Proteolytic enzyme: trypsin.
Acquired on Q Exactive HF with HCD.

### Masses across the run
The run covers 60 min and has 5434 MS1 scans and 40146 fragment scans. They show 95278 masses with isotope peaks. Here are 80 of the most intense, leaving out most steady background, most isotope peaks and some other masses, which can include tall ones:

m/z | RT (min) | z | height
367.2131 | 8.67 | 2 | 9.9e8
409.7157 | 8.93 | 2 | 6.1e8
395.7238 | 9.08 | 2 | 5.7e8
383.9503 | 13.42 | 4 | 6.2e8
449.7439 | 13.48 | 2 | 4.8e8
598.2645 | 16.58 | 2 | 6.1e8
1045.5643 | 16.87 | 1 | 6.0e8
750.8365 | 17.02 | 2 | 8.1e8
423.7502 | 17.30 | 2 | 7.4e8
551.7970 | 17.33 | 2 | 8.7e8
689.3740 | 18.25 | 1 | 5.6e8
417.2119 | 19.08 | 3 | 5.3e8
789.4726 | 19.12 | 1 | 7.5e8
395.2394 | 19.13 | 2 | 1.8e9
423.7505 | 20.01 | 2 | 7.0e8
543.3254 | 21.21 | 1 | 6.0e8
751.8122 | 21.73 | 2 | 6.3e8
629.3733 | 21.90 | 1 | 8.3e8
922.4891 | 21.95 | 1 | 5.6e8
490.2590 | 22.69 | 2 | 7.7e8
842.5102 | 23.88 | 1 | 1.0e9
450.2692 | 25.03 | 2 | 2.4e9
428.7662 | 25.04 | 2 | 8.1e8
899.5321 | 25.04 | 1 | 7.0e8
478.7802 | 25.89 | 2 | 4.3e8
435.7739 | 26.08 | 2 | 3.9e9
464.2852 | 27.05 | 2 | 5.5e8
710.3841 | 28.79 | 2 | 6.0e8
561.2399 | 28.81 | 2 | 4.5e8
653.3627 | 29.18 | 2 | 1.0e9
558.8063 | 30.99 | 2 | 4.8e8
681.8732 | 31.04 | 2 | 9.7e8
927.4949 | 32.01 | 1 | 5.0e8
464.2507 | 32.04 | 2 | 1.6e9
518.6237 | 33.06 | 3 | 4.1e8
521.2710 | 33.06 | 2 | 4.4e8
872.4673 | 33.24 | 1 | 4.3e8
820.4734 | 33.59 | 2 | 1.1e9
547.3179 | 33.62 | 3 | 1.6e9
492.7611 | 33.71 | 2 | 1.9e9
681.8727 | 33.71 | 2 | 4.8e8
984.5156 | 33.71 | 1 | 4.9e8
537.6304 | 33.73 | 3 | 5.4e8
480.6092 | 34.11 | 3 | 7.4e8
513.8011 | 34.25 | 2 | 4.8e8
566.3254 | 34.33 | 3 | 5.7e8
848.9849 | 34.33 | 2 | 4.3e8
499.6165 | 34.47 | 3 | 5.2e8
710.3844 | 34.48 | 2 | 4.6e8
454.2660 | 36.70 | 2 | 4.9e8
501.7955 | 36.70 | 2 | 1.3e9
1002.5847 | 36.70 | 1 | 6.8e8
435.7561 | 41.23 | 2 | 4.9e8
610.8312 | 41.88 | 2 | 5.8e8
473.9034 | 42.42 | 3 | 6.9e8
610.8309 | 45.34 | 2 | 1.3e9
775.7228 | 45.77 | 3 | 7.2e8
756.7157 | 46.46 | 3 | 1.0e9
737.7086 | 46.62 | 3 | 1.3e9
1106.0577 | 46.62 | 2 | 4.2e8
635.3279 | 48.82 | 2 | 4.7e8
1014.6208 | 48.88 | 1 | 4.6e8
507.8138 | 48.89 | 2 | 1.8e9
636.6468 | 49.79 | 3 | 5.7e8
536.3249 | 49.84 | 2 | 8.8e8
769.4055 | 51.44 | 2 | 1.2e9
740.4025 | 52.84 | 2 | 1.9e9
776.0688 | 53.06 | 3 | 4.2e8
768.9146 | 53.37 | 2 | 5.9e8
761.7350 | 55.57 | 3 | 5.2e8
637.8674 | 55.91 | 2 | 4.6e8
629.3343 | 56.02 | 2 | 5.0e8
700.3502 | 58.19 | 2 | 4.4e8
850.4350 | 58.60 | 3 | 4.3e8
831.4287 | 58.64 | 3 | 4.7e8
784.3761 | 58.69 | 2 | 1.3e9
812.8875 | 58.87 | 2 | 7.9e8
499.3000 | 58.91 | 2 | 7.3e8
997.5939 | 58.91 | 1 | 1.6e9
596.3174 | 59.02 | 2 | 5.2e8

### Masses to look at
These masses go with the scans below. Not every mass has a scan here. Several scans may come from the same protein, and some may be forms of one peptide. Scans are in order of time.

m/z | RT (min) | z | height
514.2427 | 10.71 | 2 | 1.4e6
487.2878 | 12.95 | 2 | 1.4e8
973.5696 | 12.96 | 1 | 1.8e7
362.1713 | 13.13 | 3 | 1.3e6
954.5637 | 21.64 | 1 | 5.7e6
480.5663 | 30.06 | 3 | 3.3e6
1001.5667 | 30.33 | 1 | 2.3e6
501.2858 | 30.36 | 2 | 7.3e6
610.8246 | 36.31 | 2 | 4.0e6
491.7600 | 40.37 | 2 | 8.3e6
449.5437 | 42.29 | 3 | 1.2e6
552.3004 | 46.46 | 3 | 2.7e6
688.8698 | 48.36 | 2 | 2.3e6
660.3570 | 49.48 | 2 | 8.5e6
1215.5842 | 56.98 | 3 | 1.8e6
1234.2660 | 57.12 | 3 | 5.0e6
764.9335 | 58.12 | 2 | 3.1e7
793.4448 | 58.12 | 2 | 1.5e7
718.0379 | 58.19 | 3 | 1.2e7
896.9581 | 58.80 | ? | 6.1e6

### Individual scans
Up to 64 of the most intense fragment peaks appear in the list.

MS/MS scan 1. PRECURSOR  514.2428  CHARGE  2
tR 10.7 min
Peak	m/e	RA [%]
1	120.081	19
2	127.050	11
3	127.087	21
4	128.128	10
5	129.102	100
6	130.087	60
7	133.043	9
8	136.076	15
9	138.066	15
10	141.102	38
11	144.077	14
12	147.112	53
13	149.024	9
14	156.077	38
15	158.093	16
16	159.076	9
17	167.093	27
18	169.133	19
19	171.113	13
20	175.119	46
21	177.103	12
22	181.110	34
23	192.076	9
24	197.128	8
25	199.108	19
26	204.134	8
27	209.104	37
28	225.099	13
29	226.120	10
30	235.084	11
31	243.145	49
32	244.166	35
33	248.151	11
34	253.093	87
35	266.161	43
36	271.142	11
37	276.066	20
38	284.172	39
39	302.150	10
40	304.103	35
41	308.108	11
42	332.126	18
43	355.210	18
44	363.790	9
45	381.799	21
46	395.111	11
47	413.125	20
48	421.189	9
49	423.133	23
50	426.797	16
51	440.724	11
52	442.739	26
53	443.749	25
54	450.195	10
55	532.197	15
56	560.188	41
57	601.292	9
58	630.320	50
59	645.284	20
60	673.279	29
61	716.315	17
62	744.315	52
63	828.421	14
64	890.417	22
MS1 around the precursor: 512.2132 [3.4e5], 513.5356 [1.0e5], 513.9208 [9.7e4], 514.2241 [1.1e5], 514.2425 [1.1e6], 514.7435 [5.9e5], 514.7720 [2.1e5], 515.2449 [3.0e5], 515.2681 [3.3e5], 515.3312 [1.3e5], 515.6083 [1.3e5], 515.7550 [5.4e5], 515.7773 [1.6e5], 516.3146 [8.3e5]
Peak identities:
y1: 147.112
y2: 284.172
y3: 355.210
y7: 890.417
b2: 253.093
b3: 413.125
b4: 560.188
b5: 673.279
b6: 744.315
y1-H2O: 129.102
y1-NH3: 130.087
y2-H2O: 266.161
b2-H2O: 235.084
b3-H2O: 395.111
a2: 225.099
a4: 532.197
a5: 645.284
a6: 716.315
internal-C(+57.02)FL: 421.189
internal-DC(+57.02)F: 423.133
imm(F): 120.081
imm(C(cam)): 133.043
Best candidate: HDC(+57.02)FLAHK
Reliability: near certain, 99%

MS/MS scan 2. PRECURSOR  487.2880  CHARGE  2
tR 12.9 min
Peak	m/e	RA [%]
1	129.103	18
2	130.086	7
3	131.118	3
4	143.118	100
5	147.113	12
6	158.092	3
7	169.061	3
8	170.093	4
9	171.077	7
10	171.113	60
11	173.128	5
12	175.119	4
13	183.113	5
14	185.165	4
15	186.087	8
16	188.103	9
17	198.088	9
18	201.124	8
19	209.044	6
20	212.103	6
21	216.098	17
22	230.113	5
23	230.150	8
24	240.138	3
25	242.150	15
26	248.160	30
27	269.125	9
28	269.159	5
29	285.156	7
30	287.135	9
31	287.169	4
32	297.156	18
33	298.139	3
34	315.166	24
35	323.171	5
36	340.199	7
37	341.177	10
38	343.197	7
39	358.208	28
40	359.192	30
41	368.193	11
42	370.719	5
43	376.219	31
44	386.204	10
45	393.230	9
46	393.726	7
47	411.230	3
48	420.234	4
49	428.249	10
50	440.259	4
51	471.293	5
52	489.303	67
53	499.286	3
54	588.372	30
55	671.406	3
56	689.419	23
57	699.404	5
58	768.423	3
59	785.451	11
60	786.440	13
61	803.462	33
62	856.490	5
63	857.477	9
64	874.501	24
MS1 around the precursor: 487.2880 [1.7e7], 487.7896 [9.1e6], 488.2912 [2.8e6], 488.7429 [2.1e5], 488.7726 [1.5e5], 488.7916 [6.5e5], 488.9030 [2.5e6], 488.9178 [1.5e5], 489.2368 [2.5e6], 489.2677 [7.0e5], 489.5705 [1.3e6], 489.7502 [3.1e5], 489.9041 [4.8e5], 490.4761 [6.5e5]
Peak identities:
y1: 147.113
y2: 248.160
y3: 376.219
y4: 489.303
y5: 588.372
y6: 689.419
y7: 803.462
y8: 874.501
b2: 171.113
b3: 285.156
b4: 386.204
y1-H2O: 129.103
y1-NH3: 130.086
y2-H2O: 230.150
y3-H2O: 358.208
y3-NH3: 359.192
y4-H2O: 471.293
y6-H2O: 671.406
y7-H2O: 785.451
y7-NH3: 786.440
y7-H2O 2+: 393.230
y7-NH3 2+: 393.726
y8-H2O: 856.490
y8-NH3: 857.477
b4-H2O: 368.193
a2: 143.118
internal-AN-CO: 158.092
internal-TV-CO: 173.128
internal-TV-H2O: 183.113
internal-AN: 186.087
internal-NT-CO: 188.103
internal-NT-H2O: 198.088
internal-TV: 201.124
internal-QT-H2O: 212.103
internal-NT: 216.098
internal-QT: 230.113
internal-IQ: 242.150
internal-ANT-H2O: 269.125
internal-ANT: 287.135
internal-NTV-H2O: 297.156
internal-NTV: 315.166
internal-IQT: 343.197
internal-NTVI: 428.249
Best candidate: VANTVIQTK
Reliability: near certain, 99%

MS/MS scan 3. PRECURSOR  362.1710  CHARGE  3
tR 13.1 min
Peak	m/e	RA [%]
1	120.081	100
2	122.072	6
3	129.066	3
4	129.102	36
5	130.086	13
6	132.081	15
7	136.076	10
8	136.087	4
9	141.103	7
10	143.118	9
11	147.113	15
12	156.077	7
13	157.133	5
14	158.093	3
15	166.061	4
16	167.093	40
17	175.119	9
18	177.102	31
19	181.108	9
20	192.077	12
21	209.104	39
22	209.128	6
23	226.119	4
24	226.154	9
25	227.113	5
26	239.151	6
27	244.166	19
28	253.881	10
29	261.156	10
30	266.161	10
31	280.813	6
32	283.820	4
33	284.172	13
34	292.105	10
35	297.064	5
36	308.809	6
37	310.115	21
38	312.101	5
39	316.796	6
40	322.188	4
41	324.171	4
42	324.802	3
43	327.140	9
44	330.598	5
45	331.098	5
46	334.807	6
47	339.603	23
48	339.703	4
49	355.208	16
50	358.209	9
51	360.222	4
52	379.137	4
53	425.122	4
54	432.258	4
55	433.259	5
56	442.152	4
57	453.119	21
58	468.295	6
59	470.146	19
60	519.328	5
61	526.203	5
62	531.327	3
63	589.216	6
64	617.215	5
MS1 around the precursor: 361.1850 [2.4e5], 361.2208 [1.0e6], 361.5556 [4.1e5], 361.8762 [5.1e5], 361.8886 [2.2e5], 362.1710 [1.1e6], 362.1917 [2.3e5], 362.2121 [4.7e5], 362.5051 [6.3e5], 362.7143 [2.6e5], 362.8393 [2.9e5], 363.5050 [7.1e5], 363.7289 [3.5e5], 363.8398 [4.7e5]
Peak identities:
y1: 147.113
y2: 284.172
y3: 355.208
y4: 468.295
b2: 310.115
b3: 470.146
b4: 617.215
y1-H2O: 129.102
y1-NH3: 130.086
y2-H2O: 266.161
b2-H2O: 292.105
a3: 442.152
a4: 589.216
internal-LAH: 322.188
imm(F): 120.081
Best candidate: HD(+57.02)C(+57.02)FLAHK
Reliability: long shot, 30%
Other contenders: H(+57.02)DC(+57.02)FLAHK (long shot, 20%); (+57.02)-HDC(+57.02)FLAHK (long shot, 20%)

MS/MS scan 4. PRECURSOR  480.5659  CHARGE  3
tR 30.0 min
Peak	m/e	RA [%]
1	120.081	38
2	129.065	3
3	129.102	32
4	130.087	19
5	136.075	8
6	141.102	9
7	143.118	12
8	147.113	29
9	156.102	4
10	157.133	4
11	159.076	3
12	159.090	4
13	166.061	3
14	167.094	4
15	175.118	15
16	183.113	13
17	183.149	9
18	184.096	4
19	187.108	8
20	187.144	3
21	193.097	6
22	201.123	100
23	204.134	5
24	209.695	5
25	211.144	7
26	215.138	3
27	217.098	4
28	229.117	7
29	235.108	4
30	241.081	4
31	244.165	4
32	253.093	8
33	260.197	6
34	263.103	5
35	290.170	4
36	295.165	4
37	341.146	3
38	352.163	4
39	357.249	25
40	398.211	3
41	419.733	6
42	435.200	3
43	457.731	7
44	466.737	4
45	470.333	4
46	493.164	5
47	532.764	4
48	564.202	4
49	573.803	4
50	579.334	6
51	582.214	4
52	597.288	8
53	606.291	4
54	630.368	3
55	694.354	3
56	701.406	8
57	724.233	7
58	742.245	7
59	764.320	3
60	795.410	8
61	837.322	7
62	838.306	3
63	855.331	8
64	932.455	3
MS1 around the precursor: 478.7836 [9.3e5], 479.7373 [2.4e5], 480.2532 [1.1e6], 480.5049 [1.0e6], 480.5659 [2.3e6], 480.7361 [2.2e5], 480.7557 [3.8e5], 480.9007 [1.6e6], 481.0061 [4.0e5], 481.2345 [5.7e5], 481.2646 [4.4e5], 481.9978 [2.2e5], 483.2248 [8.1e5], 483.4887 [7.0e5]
Peak identities:
y1: 147.113
y2: 260.197
y3: 357.249
y4: 470.333
y5: 630.368
y6: 701.406
y7 2+: 419.733
y10 2+: 606.291
b2: 229.117
y1-H2O: 129.102
y1-NH3: 130.087
y9-H2O 2+: 532.764
y10-H2O 2+: 597.288
a2: 201.123
internal-IP-CO: 183.149
internal-IP: 211.144
internal-DH: 253.093
Best candidate: DLEEDHAC(+57.02)IPIK
Reliability: near certain, 99%

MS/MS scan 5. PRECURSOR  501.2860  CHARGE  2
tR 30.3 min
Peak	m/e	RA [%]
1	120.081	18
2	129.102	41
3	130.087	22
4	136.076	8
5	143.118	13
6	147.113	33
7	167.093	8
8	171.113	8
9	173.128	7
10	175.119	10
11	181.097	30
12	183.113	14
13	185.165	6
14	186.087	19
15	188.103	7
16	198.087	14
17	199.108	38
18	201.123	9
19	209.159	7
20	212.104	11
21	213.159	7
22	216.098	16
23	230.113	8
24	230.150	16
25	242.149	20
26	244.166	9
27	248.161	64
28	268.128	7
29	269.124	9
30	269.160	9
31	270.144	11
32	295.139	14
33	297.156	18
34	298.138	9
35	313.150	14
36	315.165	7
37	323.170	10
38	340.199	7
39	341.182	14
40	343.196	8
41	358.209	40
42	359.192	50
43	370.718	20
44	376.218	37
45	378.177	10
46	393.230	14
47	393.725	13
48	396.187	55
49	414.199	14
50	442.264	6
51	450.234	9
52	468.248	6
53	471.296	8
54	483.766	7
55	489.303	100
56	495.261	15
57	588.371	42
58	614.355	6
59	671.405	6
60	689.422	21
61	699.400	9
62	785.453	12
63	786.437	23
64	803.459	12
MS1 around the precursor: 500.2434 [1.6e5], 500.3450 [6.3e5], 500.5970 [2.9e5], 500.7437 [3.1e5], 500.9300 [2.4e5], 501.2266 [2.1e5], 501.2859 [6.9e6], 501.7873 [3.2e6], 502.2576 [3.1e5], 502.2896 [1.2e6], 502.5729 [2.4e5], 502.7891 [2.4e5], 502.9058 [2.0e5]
Compared with scan 2, the neutral mass is about 28.00 Da heavier. Shared peaks include scan 2's y1, y2, y3, y4, y5, y6 and y7. Shifted by that mass: that scan's b2 to 199.108, b3 to 313.150, b4 to 414.199.
Peak identities:
y1: 147.113
y2: 248.161
y3: 376.218
y4: 489.303
y5: 588.371
y6: 689.422
y7: 803.459
b2: 199.108
b3: 313.150
b4: 414.199
y1-H2O: 129.102
y1-NH3: 130.087
y2-H2O: 230.150
y3-H2O: 358.209
y3-NH3: 359.192
y4-H2O: 471.296
y6-H2O: 671.405
y7-H2O: 785.453
y7-NH3: 786.437
y7-H2O 2+: 393.230
y7-NH3 2+: 393.725
b2-H2O: 181.097
b3-H2O: 295.139
b4-H2O: 396.187
b5-H2O: 495.261
a2: 171.113
internal-TV-CO: 173.128
internal-TV-H2O: 183.113
internal-VI-CO: 185.165
internal-AN: 186.087
internal-NT-CO: 188.103
internal-NT-H2O: 198.087
internal-TV: 201.123
internal-QT-H2O: 212.104
internal-VI: 213.159
internal-NT: 216.098
internal-QT: 230.113
internal-IQ: 242.149
internal-NTV-H2O: 297.156
internal-NTV: 315.165
internal-IQT: 343.196
internal-TVIQ: 442.264
Best candidate: (+27.99)-VANTVIQTK
Reliability: very likely, 90%

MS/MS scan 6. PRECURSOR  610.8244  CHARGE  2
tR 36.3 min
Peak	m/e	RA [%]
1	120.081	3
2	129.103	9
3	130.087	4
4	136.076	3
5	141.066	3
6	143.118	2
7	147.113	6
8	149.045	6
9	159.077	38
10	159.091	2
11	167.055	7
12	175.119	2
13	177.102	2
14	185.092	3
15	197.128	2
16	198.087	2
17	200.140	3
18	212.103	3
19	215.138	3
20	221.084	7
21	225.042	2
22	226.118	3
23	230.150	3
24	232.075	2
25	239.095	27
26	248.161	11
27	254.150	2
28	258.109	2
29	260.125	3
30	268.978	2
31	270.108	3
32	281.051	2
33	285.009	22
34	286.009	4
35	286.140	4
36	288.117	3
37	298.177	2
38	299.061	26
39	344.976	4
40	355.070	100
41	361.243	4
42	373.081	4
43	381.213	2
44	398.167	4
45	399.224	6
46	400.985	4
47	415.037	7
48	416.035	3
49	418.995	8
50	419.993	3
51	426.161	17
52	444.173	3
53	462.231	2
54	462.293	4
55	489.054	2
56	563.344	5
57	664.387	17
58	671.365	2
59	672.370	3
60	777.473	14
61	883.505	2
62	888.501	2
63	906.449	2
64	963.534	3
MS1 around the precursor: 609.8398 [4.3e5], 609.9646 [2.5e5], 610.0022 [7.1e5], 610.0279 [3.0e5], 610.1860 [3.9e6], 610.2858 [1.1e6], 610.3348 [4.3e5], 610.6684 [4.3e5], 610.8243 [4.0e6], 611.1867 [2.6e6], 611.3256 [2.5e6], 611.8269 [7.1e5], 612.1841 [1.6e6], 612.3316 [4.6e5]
Peak identities:
y1: 147.113
y5: 664.387
y6: 777.473
y7: 963.534
b2: 258.109
b3: 444.173
y1-H2O: 129.103
y1-NH3: 130.087
b3-H2O: 426.161
Best candidate: QEE(+57.02)IM(+15.99)KKNK
Reliability: long shot, 25%

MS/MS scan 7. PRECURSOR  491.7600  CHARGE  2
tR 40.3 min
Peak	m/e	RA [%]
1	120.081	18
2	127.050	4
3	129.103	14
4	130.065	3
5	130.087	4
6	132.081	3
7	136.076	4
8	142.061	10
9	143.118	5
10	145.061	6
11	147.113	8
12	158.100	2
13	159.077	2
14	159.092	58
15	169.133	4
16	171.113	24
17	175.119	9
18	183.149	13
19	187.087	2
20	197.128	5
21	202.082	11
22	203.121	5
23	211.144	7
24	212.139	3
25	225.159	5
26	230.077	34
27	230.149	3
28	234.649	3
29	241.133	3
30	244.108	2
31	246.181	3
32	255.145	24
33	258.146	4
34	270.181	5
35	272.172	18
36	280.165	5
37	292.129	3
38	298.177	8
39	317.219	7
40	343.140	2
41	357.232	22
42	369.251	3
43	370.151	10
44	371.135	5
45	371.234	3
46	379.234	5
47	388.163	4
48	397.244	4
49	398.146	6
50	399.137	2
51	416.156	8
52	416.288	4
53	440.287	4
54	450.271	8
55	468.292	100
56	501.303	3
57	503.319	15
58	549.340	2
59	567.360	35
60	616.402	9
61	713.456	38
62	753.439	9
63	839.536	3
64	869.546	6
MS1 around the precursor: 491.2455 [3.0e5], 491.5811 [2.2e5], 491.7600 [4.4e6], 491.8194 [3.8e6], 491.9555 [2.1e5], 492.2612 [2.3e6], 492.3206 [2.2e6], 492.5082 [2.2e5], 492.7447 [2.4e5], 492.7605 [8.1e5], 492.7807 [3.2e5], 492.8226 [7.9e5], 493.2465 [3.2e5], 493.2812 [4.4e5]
Peak identities:
y1: 175.119
y2: 272.172
y4: 468.292
y4 2+: 234.649
y5: 567.360
y6: 753.439
b2: 230.077
b3: 416.156
y2-NH3: 255.145
b3-H2O: 398.146
a1: 145.061
a2: 202.082
a3: 388.163
internal-VP-CO: 169.133
internal-VP: 197.128
internal-GW: 244.108
imm(W): 159.092
Best candidate: D(+57.02)GWVPVPR
Reliability: toss-up, 45%
Other contenders: (+57.02)-DGWVPVPR (long shot, 25%)

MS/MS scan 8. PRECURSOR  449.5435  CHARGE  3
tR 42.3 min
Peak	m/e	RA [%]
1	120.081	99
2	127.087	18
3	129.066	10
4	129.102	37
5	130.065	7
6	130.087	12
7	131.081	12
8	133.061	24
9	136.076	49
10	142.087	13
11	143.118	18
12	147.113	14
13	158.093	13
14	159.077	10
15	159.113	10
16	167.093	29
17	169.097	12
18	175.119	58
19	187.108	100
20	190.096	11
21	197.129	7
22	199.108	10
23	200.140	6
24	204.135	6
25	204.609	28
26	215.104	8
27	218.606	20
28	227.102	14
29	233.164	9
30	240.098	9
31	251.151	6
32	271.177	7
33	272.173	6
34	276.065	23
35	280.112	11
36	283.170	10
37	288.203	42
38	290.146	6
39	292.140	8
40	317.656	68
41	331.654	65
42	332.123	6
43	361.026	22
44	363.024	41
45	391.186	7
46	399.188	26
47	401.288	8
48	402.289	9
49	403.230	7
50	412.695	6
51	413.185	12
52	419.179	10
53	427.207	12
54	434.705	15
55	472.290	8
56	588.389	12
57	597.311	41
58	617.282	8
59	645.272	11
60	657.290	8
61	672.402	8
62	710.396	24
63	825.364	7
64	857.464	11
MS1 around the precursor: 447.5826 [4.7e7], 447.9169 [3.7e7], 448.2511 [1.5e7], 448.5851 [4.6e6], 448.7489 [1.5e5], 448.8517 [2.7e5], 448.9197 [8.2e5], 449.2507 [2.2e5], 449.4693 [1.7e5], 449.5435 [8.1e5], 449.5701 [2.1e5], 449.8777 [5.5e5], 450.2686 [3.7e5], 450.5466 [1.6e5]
Peak identities:
y1: 175.119
y2: 290.146
y3: 427.207
y5: 597.311
y6: 710.396
y7: 857.464
b2: 215.104
y1-NH3: 158.093
a2: 187.108
imm(F): 120.081
Best candidate: DVDC(+57.02)FLGLHDR
Reliability: near certain, 99%

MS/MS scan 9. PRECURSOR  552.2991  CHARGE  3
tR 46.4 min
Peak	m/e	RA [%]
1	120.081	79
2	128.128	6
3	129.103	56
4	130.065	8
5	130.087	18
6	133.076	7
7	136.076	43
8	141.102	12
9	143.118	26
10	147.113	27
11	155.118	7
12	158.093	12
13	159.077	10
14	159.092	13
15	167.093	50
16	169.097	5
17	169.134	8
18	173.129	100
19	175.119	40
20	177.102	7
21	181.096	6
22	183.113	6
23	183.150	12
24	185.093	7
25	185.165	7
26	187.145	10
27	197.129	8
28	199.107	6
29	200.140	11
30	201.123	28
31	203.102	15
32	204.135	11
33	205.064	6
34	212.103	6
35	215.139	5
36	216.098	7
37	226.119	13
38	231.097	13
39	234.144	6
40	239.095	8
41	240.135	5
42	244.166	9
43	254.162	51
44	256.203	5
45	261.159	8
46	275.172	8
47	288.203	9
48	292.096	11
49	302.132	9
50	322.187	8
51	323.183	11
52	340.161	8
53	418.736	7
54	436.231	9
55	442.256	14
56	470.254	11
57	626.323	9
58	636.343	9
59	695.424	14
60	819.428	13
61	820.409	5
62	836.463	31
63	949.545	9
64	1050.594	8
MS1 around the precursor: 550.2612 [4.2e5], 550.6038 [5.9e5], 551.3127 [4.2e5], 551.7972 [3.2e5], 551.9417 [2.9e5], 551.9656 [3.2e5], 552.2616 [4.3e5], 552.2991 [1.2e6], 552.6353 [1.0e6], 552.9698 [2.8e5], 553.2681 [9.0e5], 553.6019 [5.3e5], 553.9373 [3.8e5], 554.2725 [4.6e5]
Peak identities:
y1: 147.113
y3 2+: 167.093
y5: 626.323
y7: 836.463
y7 2+: 418.736
y8: 949.545
y9: 1050.594
b2: 201.123
b8: 819.428
y1-H2O: 129.103
y1-NH3: 130.087
b2-H2O: 183.113
a2: 173.129
internal-SGM(+15.99): 292.096
Best candidate: SLSGM(+15.99)LTLPLH(+57.02)VGEK
Reliability: toss-up, 50%
Other contenders: SLSGM(+15.99)LTLPLHVGE(+57.02)K (long shot, 25%)

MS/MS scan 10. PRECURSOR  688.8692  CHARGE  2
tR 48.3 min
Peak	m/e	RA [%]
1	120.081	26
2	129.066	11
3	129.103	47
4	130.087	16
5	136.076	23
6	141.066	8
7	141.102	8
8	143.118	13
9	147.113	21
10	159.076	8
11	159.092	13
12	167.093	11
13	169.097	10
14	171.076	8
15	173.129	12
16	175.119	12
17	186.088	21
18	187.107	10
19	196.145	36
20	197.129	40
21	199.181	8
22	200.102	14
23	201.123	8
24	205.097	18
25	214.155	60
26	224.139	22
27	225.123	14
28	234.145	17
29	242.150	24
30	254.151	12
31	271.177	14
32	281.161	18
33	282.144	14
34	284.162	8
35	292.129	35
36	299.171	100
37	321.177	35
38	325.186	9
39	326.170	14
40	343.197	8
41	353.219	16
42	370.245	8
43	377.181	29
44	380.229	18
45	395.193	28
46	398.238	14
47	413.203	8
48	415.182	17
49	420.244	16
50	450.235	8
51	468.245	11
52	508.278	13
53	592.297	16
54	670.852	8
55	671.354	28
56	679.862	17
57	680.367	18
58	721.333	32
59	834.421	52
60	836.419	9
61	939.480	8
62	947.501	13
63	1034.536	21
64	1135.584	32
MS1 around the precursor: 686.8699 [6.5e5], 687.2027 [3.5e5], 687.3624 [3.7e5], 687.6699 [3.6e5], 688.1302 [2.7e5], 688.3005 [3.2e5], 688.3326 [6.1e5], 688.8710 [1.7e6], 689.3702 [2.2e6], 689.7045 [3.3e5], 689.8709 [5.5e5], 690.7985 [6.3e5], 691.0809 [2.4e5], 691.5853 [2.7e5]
Peak identities:
y1: 147.113
y2: 234.145
y3: 321.177
y4: 420.244
y5: 592.297
y6: 721.333
y7: 834.421
y8: 947.501
y9: 1034.536
y10: 1135.584
b2: 242.150
b3: 343.197
y1-H2O: 129.103
y1-NH3: 130.087
b2-H2O: 224.139
b2-NH3: 225.123
b3-H2O: 325.186
b3-NH3: 326.170
b4-NH3: 413.203
b8-H2O: 939.480
a2: 214.155
precursor-H2O 2+: 679.862
internal-LED(+57.02): 415.182
precursor-H2O 2+ iso1: 680.367
Best candidate: QLTSLLED(+57.02)VSSK
Reliability: likely, 70%

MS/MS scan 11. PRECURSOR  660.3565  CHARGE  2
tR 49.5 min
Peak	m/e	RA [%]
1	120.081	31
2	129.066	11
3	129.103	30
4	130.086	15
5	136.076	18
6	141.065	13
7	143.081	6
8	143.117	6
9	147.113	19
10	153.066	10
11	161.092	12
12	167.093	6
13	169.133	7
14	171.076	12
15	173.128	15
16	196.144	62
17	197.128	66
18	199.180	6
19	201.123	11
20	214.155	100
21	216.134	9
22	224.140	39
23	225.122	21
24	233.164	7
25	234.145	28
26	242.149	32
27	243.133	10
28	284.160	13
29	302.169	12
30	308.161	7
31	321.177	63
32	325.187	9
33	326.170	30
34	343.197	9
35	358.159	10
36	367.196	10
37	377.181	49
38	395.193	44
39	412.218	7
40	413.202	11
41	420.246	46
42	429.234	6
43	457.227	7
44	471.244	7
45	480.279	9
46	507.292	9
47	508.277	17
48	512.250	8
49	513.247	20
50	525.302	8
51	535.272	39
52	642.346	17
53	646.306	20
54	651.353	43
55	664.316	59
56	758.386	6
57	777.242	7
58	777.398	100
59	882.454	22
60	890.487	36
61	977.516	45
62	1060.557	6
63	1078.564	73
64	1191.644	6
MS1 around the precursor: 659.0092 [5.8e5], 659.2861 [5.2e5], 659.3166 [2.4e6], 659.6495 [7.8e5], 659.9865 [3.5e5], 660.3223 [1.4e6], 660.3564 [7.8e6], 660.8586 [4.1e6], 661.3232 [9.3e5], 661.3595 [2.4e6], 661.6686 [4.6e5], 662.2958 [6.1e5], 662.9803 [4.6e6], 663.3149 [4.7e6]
Peak identities:
y1: 147.113
y2: 234.145
y3: 321.177
y4: 420.246
y5: 535.272
y6: 664.316
y7: 777.398
y8: 890.487
y9: 977.516
y10: 1078.564
y11: 1191.644
b2: 242.149
b3: 343.197
y1-H2O: 129.103
y1-NH3: 130.086
y2-H2O: 216.134
y6-H2O: 646.306
y10-H2O: 1060.557
b2-H2O: 224.140
b2-NH3: 225.122
b3-H2O: 325.187
b3-NH3: 326.170
b4-H2O: 412.218
b4-NH3: 413.202
b5-H2O: 525.302
b8-H2O: 882.454
a2: 214.155
precursor-H2O 2+: 651.353
internal-SL-CO: 173.128
internal-SL: 201.123
internal-LE: 243.133
internal-LTS-H2O: 284.160
internal-LTS: 302.169
internal-LED: 358.159
internal-LEDV: 457.227
internal-LLED: 471.244
Best candidate: QLTSLLEDVSSK
Reliability: near certain, 99%

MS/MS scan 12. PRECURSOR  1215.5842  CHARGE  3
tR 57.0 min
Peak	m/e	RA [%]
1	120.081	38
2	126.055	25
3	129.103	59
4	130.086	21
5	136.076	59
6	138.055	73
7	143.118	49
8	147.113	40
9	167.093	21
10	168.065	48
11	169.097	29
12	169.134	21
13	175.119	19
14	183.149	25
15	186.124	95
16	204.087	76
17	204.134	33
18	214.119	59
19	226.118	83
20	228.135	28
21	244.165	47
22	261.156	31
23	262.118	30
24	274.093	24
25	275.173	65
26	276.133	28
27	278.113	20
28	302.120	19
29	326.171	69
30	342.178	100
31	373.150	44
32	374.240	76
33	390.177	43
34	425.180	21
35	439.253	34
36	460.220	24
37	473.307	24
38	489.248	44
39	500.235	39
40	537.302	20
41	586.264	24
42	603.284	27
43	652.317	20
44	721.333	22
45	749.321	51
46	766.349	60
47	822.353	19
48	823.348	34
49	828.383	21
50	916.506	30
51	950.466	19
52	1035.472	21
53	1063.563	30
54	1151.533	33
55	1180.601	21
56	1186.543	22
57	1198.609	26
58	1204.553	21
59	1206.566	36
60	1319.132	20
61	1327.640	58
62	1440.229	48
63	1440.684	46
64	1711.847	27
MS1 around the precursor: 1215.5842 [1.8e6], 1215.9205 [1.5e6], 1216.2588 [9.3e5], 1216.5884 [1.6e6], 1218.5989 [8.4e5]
Peak identities:
y1: 147.113
y2: 204.134
y3: 275.173
y4: 374.240
y5: 473.307
y10: 916.506
y11: 1063.563
y16: 1711.847
y25 2+: 1327.640
b2: 214.119
b3: 342.178
b4: 489.248
b5: 603.284
b6: 766.349
y1-H2O: 129.103
y1-NH3: 130.086
y25-NH3 2+: 1319.132
b5-NH3: 586.264
b6-NH3: 749.321
a2: 186.124
internal-PQ: 226.118
internal-VQ: 228.135
internal-FN: 262.118
internal-QF: 276.133
internal-NY: 278.113
internal-QFN: 390.177
internal-FNY: 425.180
internal-PSVTD: 500.235
imm(F): 120.081
imm(Y): 136.076
Best candidate: NVQFNYPQPSVTDVTQN(+0.98)SFHNYFGGSEIVVAGK
Reliability: toss-up, 60%
Other contenders: NVQFNYPQPSVTDVTQ(+0.98)NSFHNYFGGSEIVVAGK (long shot, 10%); NVQFNYPQPSVTDVTQNSFHN(+0.98)YFGGSEIVVAGK (long shot, 10%)

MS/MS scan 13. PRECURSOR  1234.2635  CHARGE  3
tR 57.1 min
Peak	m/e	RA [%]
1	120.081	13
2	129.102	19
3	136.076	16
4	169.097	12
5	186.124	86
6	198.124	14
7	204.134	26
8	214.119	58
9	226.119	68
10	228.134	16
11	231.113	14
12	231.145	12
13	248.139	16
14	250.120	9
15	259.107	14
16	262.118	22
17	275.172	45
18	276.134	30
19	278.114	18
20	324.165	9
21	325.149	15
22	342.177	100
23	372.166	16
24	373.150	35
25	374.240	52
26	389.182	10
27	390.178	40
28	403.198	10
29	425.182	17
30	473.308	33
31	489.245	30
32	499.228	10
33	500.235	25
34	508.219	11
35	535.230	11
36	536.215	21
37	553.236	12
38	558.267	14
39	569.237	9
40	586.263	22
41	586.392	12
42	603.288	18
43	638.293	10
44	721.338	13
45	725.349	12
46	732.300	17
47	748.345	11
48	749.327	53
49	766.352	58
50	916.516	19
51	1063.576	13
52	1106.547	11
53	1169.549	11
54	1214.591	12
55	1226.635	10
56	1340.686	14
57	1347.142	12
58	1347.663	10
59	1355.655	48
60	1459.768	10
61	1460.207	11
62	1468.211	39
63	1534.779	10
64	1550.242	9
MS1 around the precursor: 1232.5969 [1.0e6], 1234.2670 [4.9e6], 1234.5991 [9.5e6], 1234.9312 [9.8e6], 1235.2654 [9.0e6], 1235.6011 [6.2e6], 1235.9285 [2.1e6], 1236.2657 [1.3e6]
Peak identities:
y2: 204.134
y3: 275.172
y4: 374.240
y5: 473.308
y6: 586.392
y10: 916.516
y11: 1063.576
y12: 1226.635
y13: 1340.686
y25 2+: 1355.655
y27 2+: 1468.211
b2: 214.119
b3: 342.177
b4: 489.245
b5: 603.288
b6: 766.352
y1-H2O: 129.102
y25-NH3 2+: 1347.142
b3-H2O: 324.165
b3-NH3: 325.149
b5-NH3: 586.263
b6-H2O: 748.345
b6-NH3: 749.327
a2: 186.124
internal-PQ-CO: 198.124
internal-PQ: 226.119
internal-VQ: 228.134
internal-QF-CO: 248.139
internal-NY-CO: 250.120
internal-FN: 262.118
internal-QF: 276.134
internal-NY: 278.114
internal-YPQ: 389.182
internal-QFN: 390.178
internal-FNY: 425.182
internal-PSVTD: 500.235
imm(F): 120.081
imm(Y): 136.076
Best candidate: NVQFNYPQPSVTDVTQNSFH(+57.02)NYFGGSEIVVAGK
Reliability: toss-up, 60%
Other contenders: NVQFNYPQPSVTD(+57.02)VTQNSFHNYFGGSEIVVAGK (long shot, 10%)

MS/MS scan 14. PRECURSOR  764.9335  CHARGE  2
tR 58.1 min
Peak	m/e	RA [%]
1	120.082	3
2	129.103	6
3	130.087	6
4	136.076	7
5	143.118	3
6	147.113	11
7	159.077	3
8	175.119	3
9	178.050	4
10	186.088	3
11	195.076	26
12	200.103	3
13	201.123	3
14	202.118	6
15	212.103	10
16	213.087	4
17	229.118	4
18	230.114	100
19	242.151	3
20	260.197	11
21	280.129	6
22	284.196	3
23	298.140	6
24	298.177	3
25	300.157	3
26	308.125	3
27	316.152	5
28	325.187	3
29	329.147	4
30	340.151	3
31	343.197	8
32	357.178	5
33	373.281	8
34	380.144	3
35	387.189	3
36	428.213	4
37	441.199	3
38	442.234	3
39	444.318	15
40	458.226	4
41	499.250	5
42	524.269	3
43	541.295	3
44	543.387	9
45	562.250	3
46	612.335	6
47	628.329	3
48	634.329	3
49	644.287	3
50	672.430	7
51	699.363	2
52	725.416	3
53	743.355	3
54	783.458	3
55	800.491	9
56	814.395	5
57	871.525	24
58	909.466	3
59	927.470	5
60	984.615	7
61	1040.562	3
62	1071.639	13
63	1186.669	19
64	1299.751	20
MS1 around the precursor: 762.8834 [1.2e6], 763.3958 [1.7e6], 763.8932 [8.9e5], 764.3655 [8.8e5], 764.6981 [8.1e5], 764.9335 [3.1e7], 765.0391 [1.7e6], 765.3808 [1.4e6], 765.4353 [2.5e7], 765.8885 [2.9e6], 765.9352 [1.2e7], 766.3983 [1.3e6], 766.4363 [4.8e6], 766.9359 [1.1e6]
Peak identities:
y1: 147.113
y2: 260.197
y3: 373.281
y4: 444.318
y5: 543.387
y6: 672.430
y7: 800.491
y8: 871.525
y9: 984.615
y10: 1071.639
y11: 1186.669
y12: 1299.751
b2: 230.114
b3: 343.197
b4: 458.226
y1-H2O: 129.103
y1-NH3: 130.087
y7-NH3: 783.458
b2-H2O: 212.103
b2-NH3: 213.087
b3-H2O: 325.187
b4-NH3: 441.199
a2: 202.118
internal-AQ: 200.103
internal-SL: 201.123
internal-LD: 229.118
internal-QL: 242.151
internal-VAL: 284.196
internal-LDS-H2O: 298.140
internal-EVA: 300.157
internal-LDS: 316.152
internal-AQE: 329.147
internal-QLD: 357.178
internal-DSLA: 387.189
internal-AQEV: 428.213
Best candidate: TQLDSLAQEVALLK
Reliability: near certain, 99%

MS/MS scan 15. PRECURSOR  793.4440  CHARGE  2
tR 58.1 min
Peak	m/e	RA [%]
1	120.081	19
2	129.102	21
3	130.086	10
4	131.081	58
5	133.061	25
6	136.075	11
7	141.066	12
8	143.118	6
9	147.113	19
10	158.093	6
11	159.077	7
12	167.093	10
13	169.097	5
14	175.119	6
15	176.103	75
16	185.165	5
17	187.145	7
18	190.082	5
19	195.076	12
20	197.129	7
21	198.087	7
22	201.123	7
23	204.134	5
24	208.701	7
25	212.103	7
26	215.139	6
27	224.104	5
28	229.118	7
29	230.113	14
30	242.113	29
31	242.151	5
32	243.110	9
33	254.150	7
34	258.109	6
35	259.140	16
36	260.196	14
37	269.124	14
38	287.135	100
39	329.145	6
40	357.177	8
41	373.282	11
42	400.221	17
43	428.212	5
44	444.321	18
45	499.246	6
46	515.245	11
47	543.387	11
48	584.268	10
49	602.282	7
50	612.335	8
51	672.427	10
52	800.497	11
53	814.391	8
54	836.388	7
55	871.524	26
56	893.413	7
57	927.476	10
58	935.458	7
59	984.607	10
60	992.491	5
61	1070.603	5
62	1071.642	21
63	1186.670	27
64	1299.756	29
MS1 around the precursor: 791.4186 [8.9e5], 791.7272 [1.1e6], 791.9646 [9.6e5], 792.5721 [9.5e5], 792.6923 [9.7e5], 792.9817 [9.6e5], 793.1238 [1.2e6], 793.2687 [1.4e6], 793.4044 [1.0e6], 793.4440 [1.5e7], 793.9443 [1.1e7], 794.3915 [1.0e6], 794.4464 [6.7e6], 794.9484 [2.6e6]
Relative to scan 14, the neutral mass is about 57.02 Da heavier. Recurring here: that scan's y5, y6, y7, y8, y9, y10, y11 and y12. Shifted by that mass: that scan's b2 to 287.135, b3 to 400.221, b4 to 515.245.
Peak identities:
y1: 147.113
y2: 260.196
y3: 373.282
y4: 444.321
y5: 543.387
y6: 672.427
y7: 800.497
y8: 871.524
y9: 984.607
y10: 1071.642
y11: 1186.670
y12: 1299.756
b1: 159.077
b2: 287.135
b3: 400.221
b4: 515.245
b5: 602.282
y1-H2O: 129.102
y1-NH3: 130.086
b2-H2O: 269.124
b5-H2O: 584.268
a1: 131.081
a2: 259.140
internal-SL: 201.123
internal-LD: 229.118
internal-QE-CO: 230.113
internal-QL: 242.151
internal-QE: 258.109
internal-AQE: 329.145
internal-QLD: 357.177
internal-AQEV: 428.212
Best candidate: (+57.02)-TQLDSLAQEVALLK
Reliability: very likely, 90%

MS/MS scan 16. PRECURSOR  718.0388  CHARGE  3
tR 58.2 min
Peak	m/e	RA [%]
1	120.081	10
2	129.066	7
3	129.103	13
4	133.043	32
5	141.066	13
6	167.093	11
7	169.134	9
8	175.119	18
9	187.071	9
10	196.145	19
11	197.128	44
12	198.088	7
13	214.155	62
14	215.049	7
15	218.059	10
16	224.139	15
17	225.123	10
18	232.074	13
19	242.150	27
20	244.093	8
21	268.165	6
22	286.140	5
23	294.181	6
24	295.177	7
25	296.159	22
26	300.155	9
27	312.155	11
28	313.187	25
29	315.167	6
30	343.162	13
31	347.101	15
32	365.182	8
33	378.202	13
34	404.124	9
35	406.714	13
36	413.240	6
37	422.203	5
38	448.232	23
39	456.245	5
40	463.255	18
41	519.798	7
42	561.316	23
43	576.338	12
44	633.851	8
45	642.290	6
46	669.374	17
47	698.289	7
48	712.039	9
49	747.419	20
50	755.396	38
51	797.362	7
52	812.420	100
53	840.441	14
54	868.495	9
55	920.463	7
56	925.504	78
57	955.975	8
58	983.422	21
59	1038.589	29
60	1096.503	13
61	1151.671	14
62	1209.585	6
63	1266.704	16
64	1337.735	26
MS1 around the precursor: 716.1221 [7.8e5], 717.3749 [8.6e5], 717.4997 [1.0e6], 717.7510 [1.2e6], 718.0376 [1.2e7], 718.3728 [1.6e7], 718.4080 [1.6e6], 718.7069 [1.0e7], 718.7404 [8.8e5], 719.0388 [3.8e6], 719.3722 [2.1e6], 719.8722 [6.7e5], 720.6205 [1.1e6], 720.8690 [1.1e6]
Peak identities:
y1: 175.119
y3: 448.232
y4: 561.316
y5: 755.396
y5 2+: 378.202
y6: 812.420
y6 2+: 406.714
y7: 925.504
y7 2+: 463.255
y8: 1038.589
y8 2+: 519.798
y9: 1151.671
y9 2+: 576.338
y10: 1266.704
y10 2+: 633.851
y11: 1337.735
y11 2+: 669.374
y13 2+: 747.419
y15 2+: 840.441
y16 2+: 920.463
y17 2+: 955.975
b2: 242.150
b3: 313.187
b2-H2O: 224.139
b2-NH3: 225.123
b3-H2O: 295.177
b3-NH3: 296.159
b7-H2O: 698.289
b8-H2O: 797.362
b10-H2O: 983.422
b11-H2O: 1096.503
b12-H2O: 1209.585
a2: 214.155
precursor-H2O 3+: 712.039
internal-GE: 187.071
internal-C(+57.02)G: 218.059
internal-AC(+57.02): 232.074
internal-GEG: 244.093
internal-EGV: 286.140
internal-ADL: 300.155
internal-GEGV: 343.162
internal-C(+57.02)GE: 347.101
internal-C(+57.02)GEG: 404.124
internal-ADLI: 413.240
imm(C(cam)): 133.043
Best candidate: QLAC(+57.02)GEGVADLIIGH(+57.02)LC(+57.02)IR
Reliability: very likely, 90%

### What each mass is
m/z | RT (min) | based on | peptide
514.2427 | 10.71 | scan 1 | HDC(+57.02)FLAHK
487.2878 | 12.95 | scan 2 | VANTVIQTK
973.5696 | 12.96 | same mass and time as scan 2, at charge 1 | VANTVIQTK
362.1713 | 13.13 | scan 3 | HD(+57.02)C(+57.02)FLAHK (only a guess)
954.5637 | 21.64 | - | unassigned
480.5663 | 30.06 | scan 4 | DLEEDHAC(+57.02)IPIK
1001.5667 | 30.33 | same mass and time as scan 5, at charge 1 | (+27.99)-VANTVIQTK
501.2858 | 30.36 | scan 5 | (+27.99)-VANTVIQTK
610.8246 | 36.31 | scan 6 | QEE(+57.02)IM(+15.99)KKNK (only a guess)
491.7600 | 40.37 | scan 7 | D(+57.02)GWVPVPR (only a guess)
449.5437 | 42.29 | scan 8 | DVDC(+57.02)FLGLHDR
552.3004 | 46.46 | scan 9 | SLSGM(+15.99)LTLPLH(+57.02)VGEK (only a guess)
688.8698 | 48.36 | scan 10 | QLTSLLED(+57.02)VSSK (uncertain)
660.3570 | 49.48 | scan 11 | QLTSLLEDVSSK
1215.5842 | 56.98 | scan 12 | NVQFNYPQPSVTDVTQN(+0.98)SFHNYFGGSEIVVAGK (uncertain)
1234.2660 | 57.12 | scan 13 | NVQFNYPQPSVTDVTQNSFH(+57.02)NYFGGSEIVVAGK (uncertain)
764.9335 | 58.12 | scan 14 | TQLDSLAQEVALLK
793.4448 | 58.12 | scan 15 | (+57.02)-TQLDSLAQEVALLK
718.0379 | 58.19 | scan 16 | QLAC(+57.02)GEGVADLIIGH(+57.02)LC(+57.02)IR
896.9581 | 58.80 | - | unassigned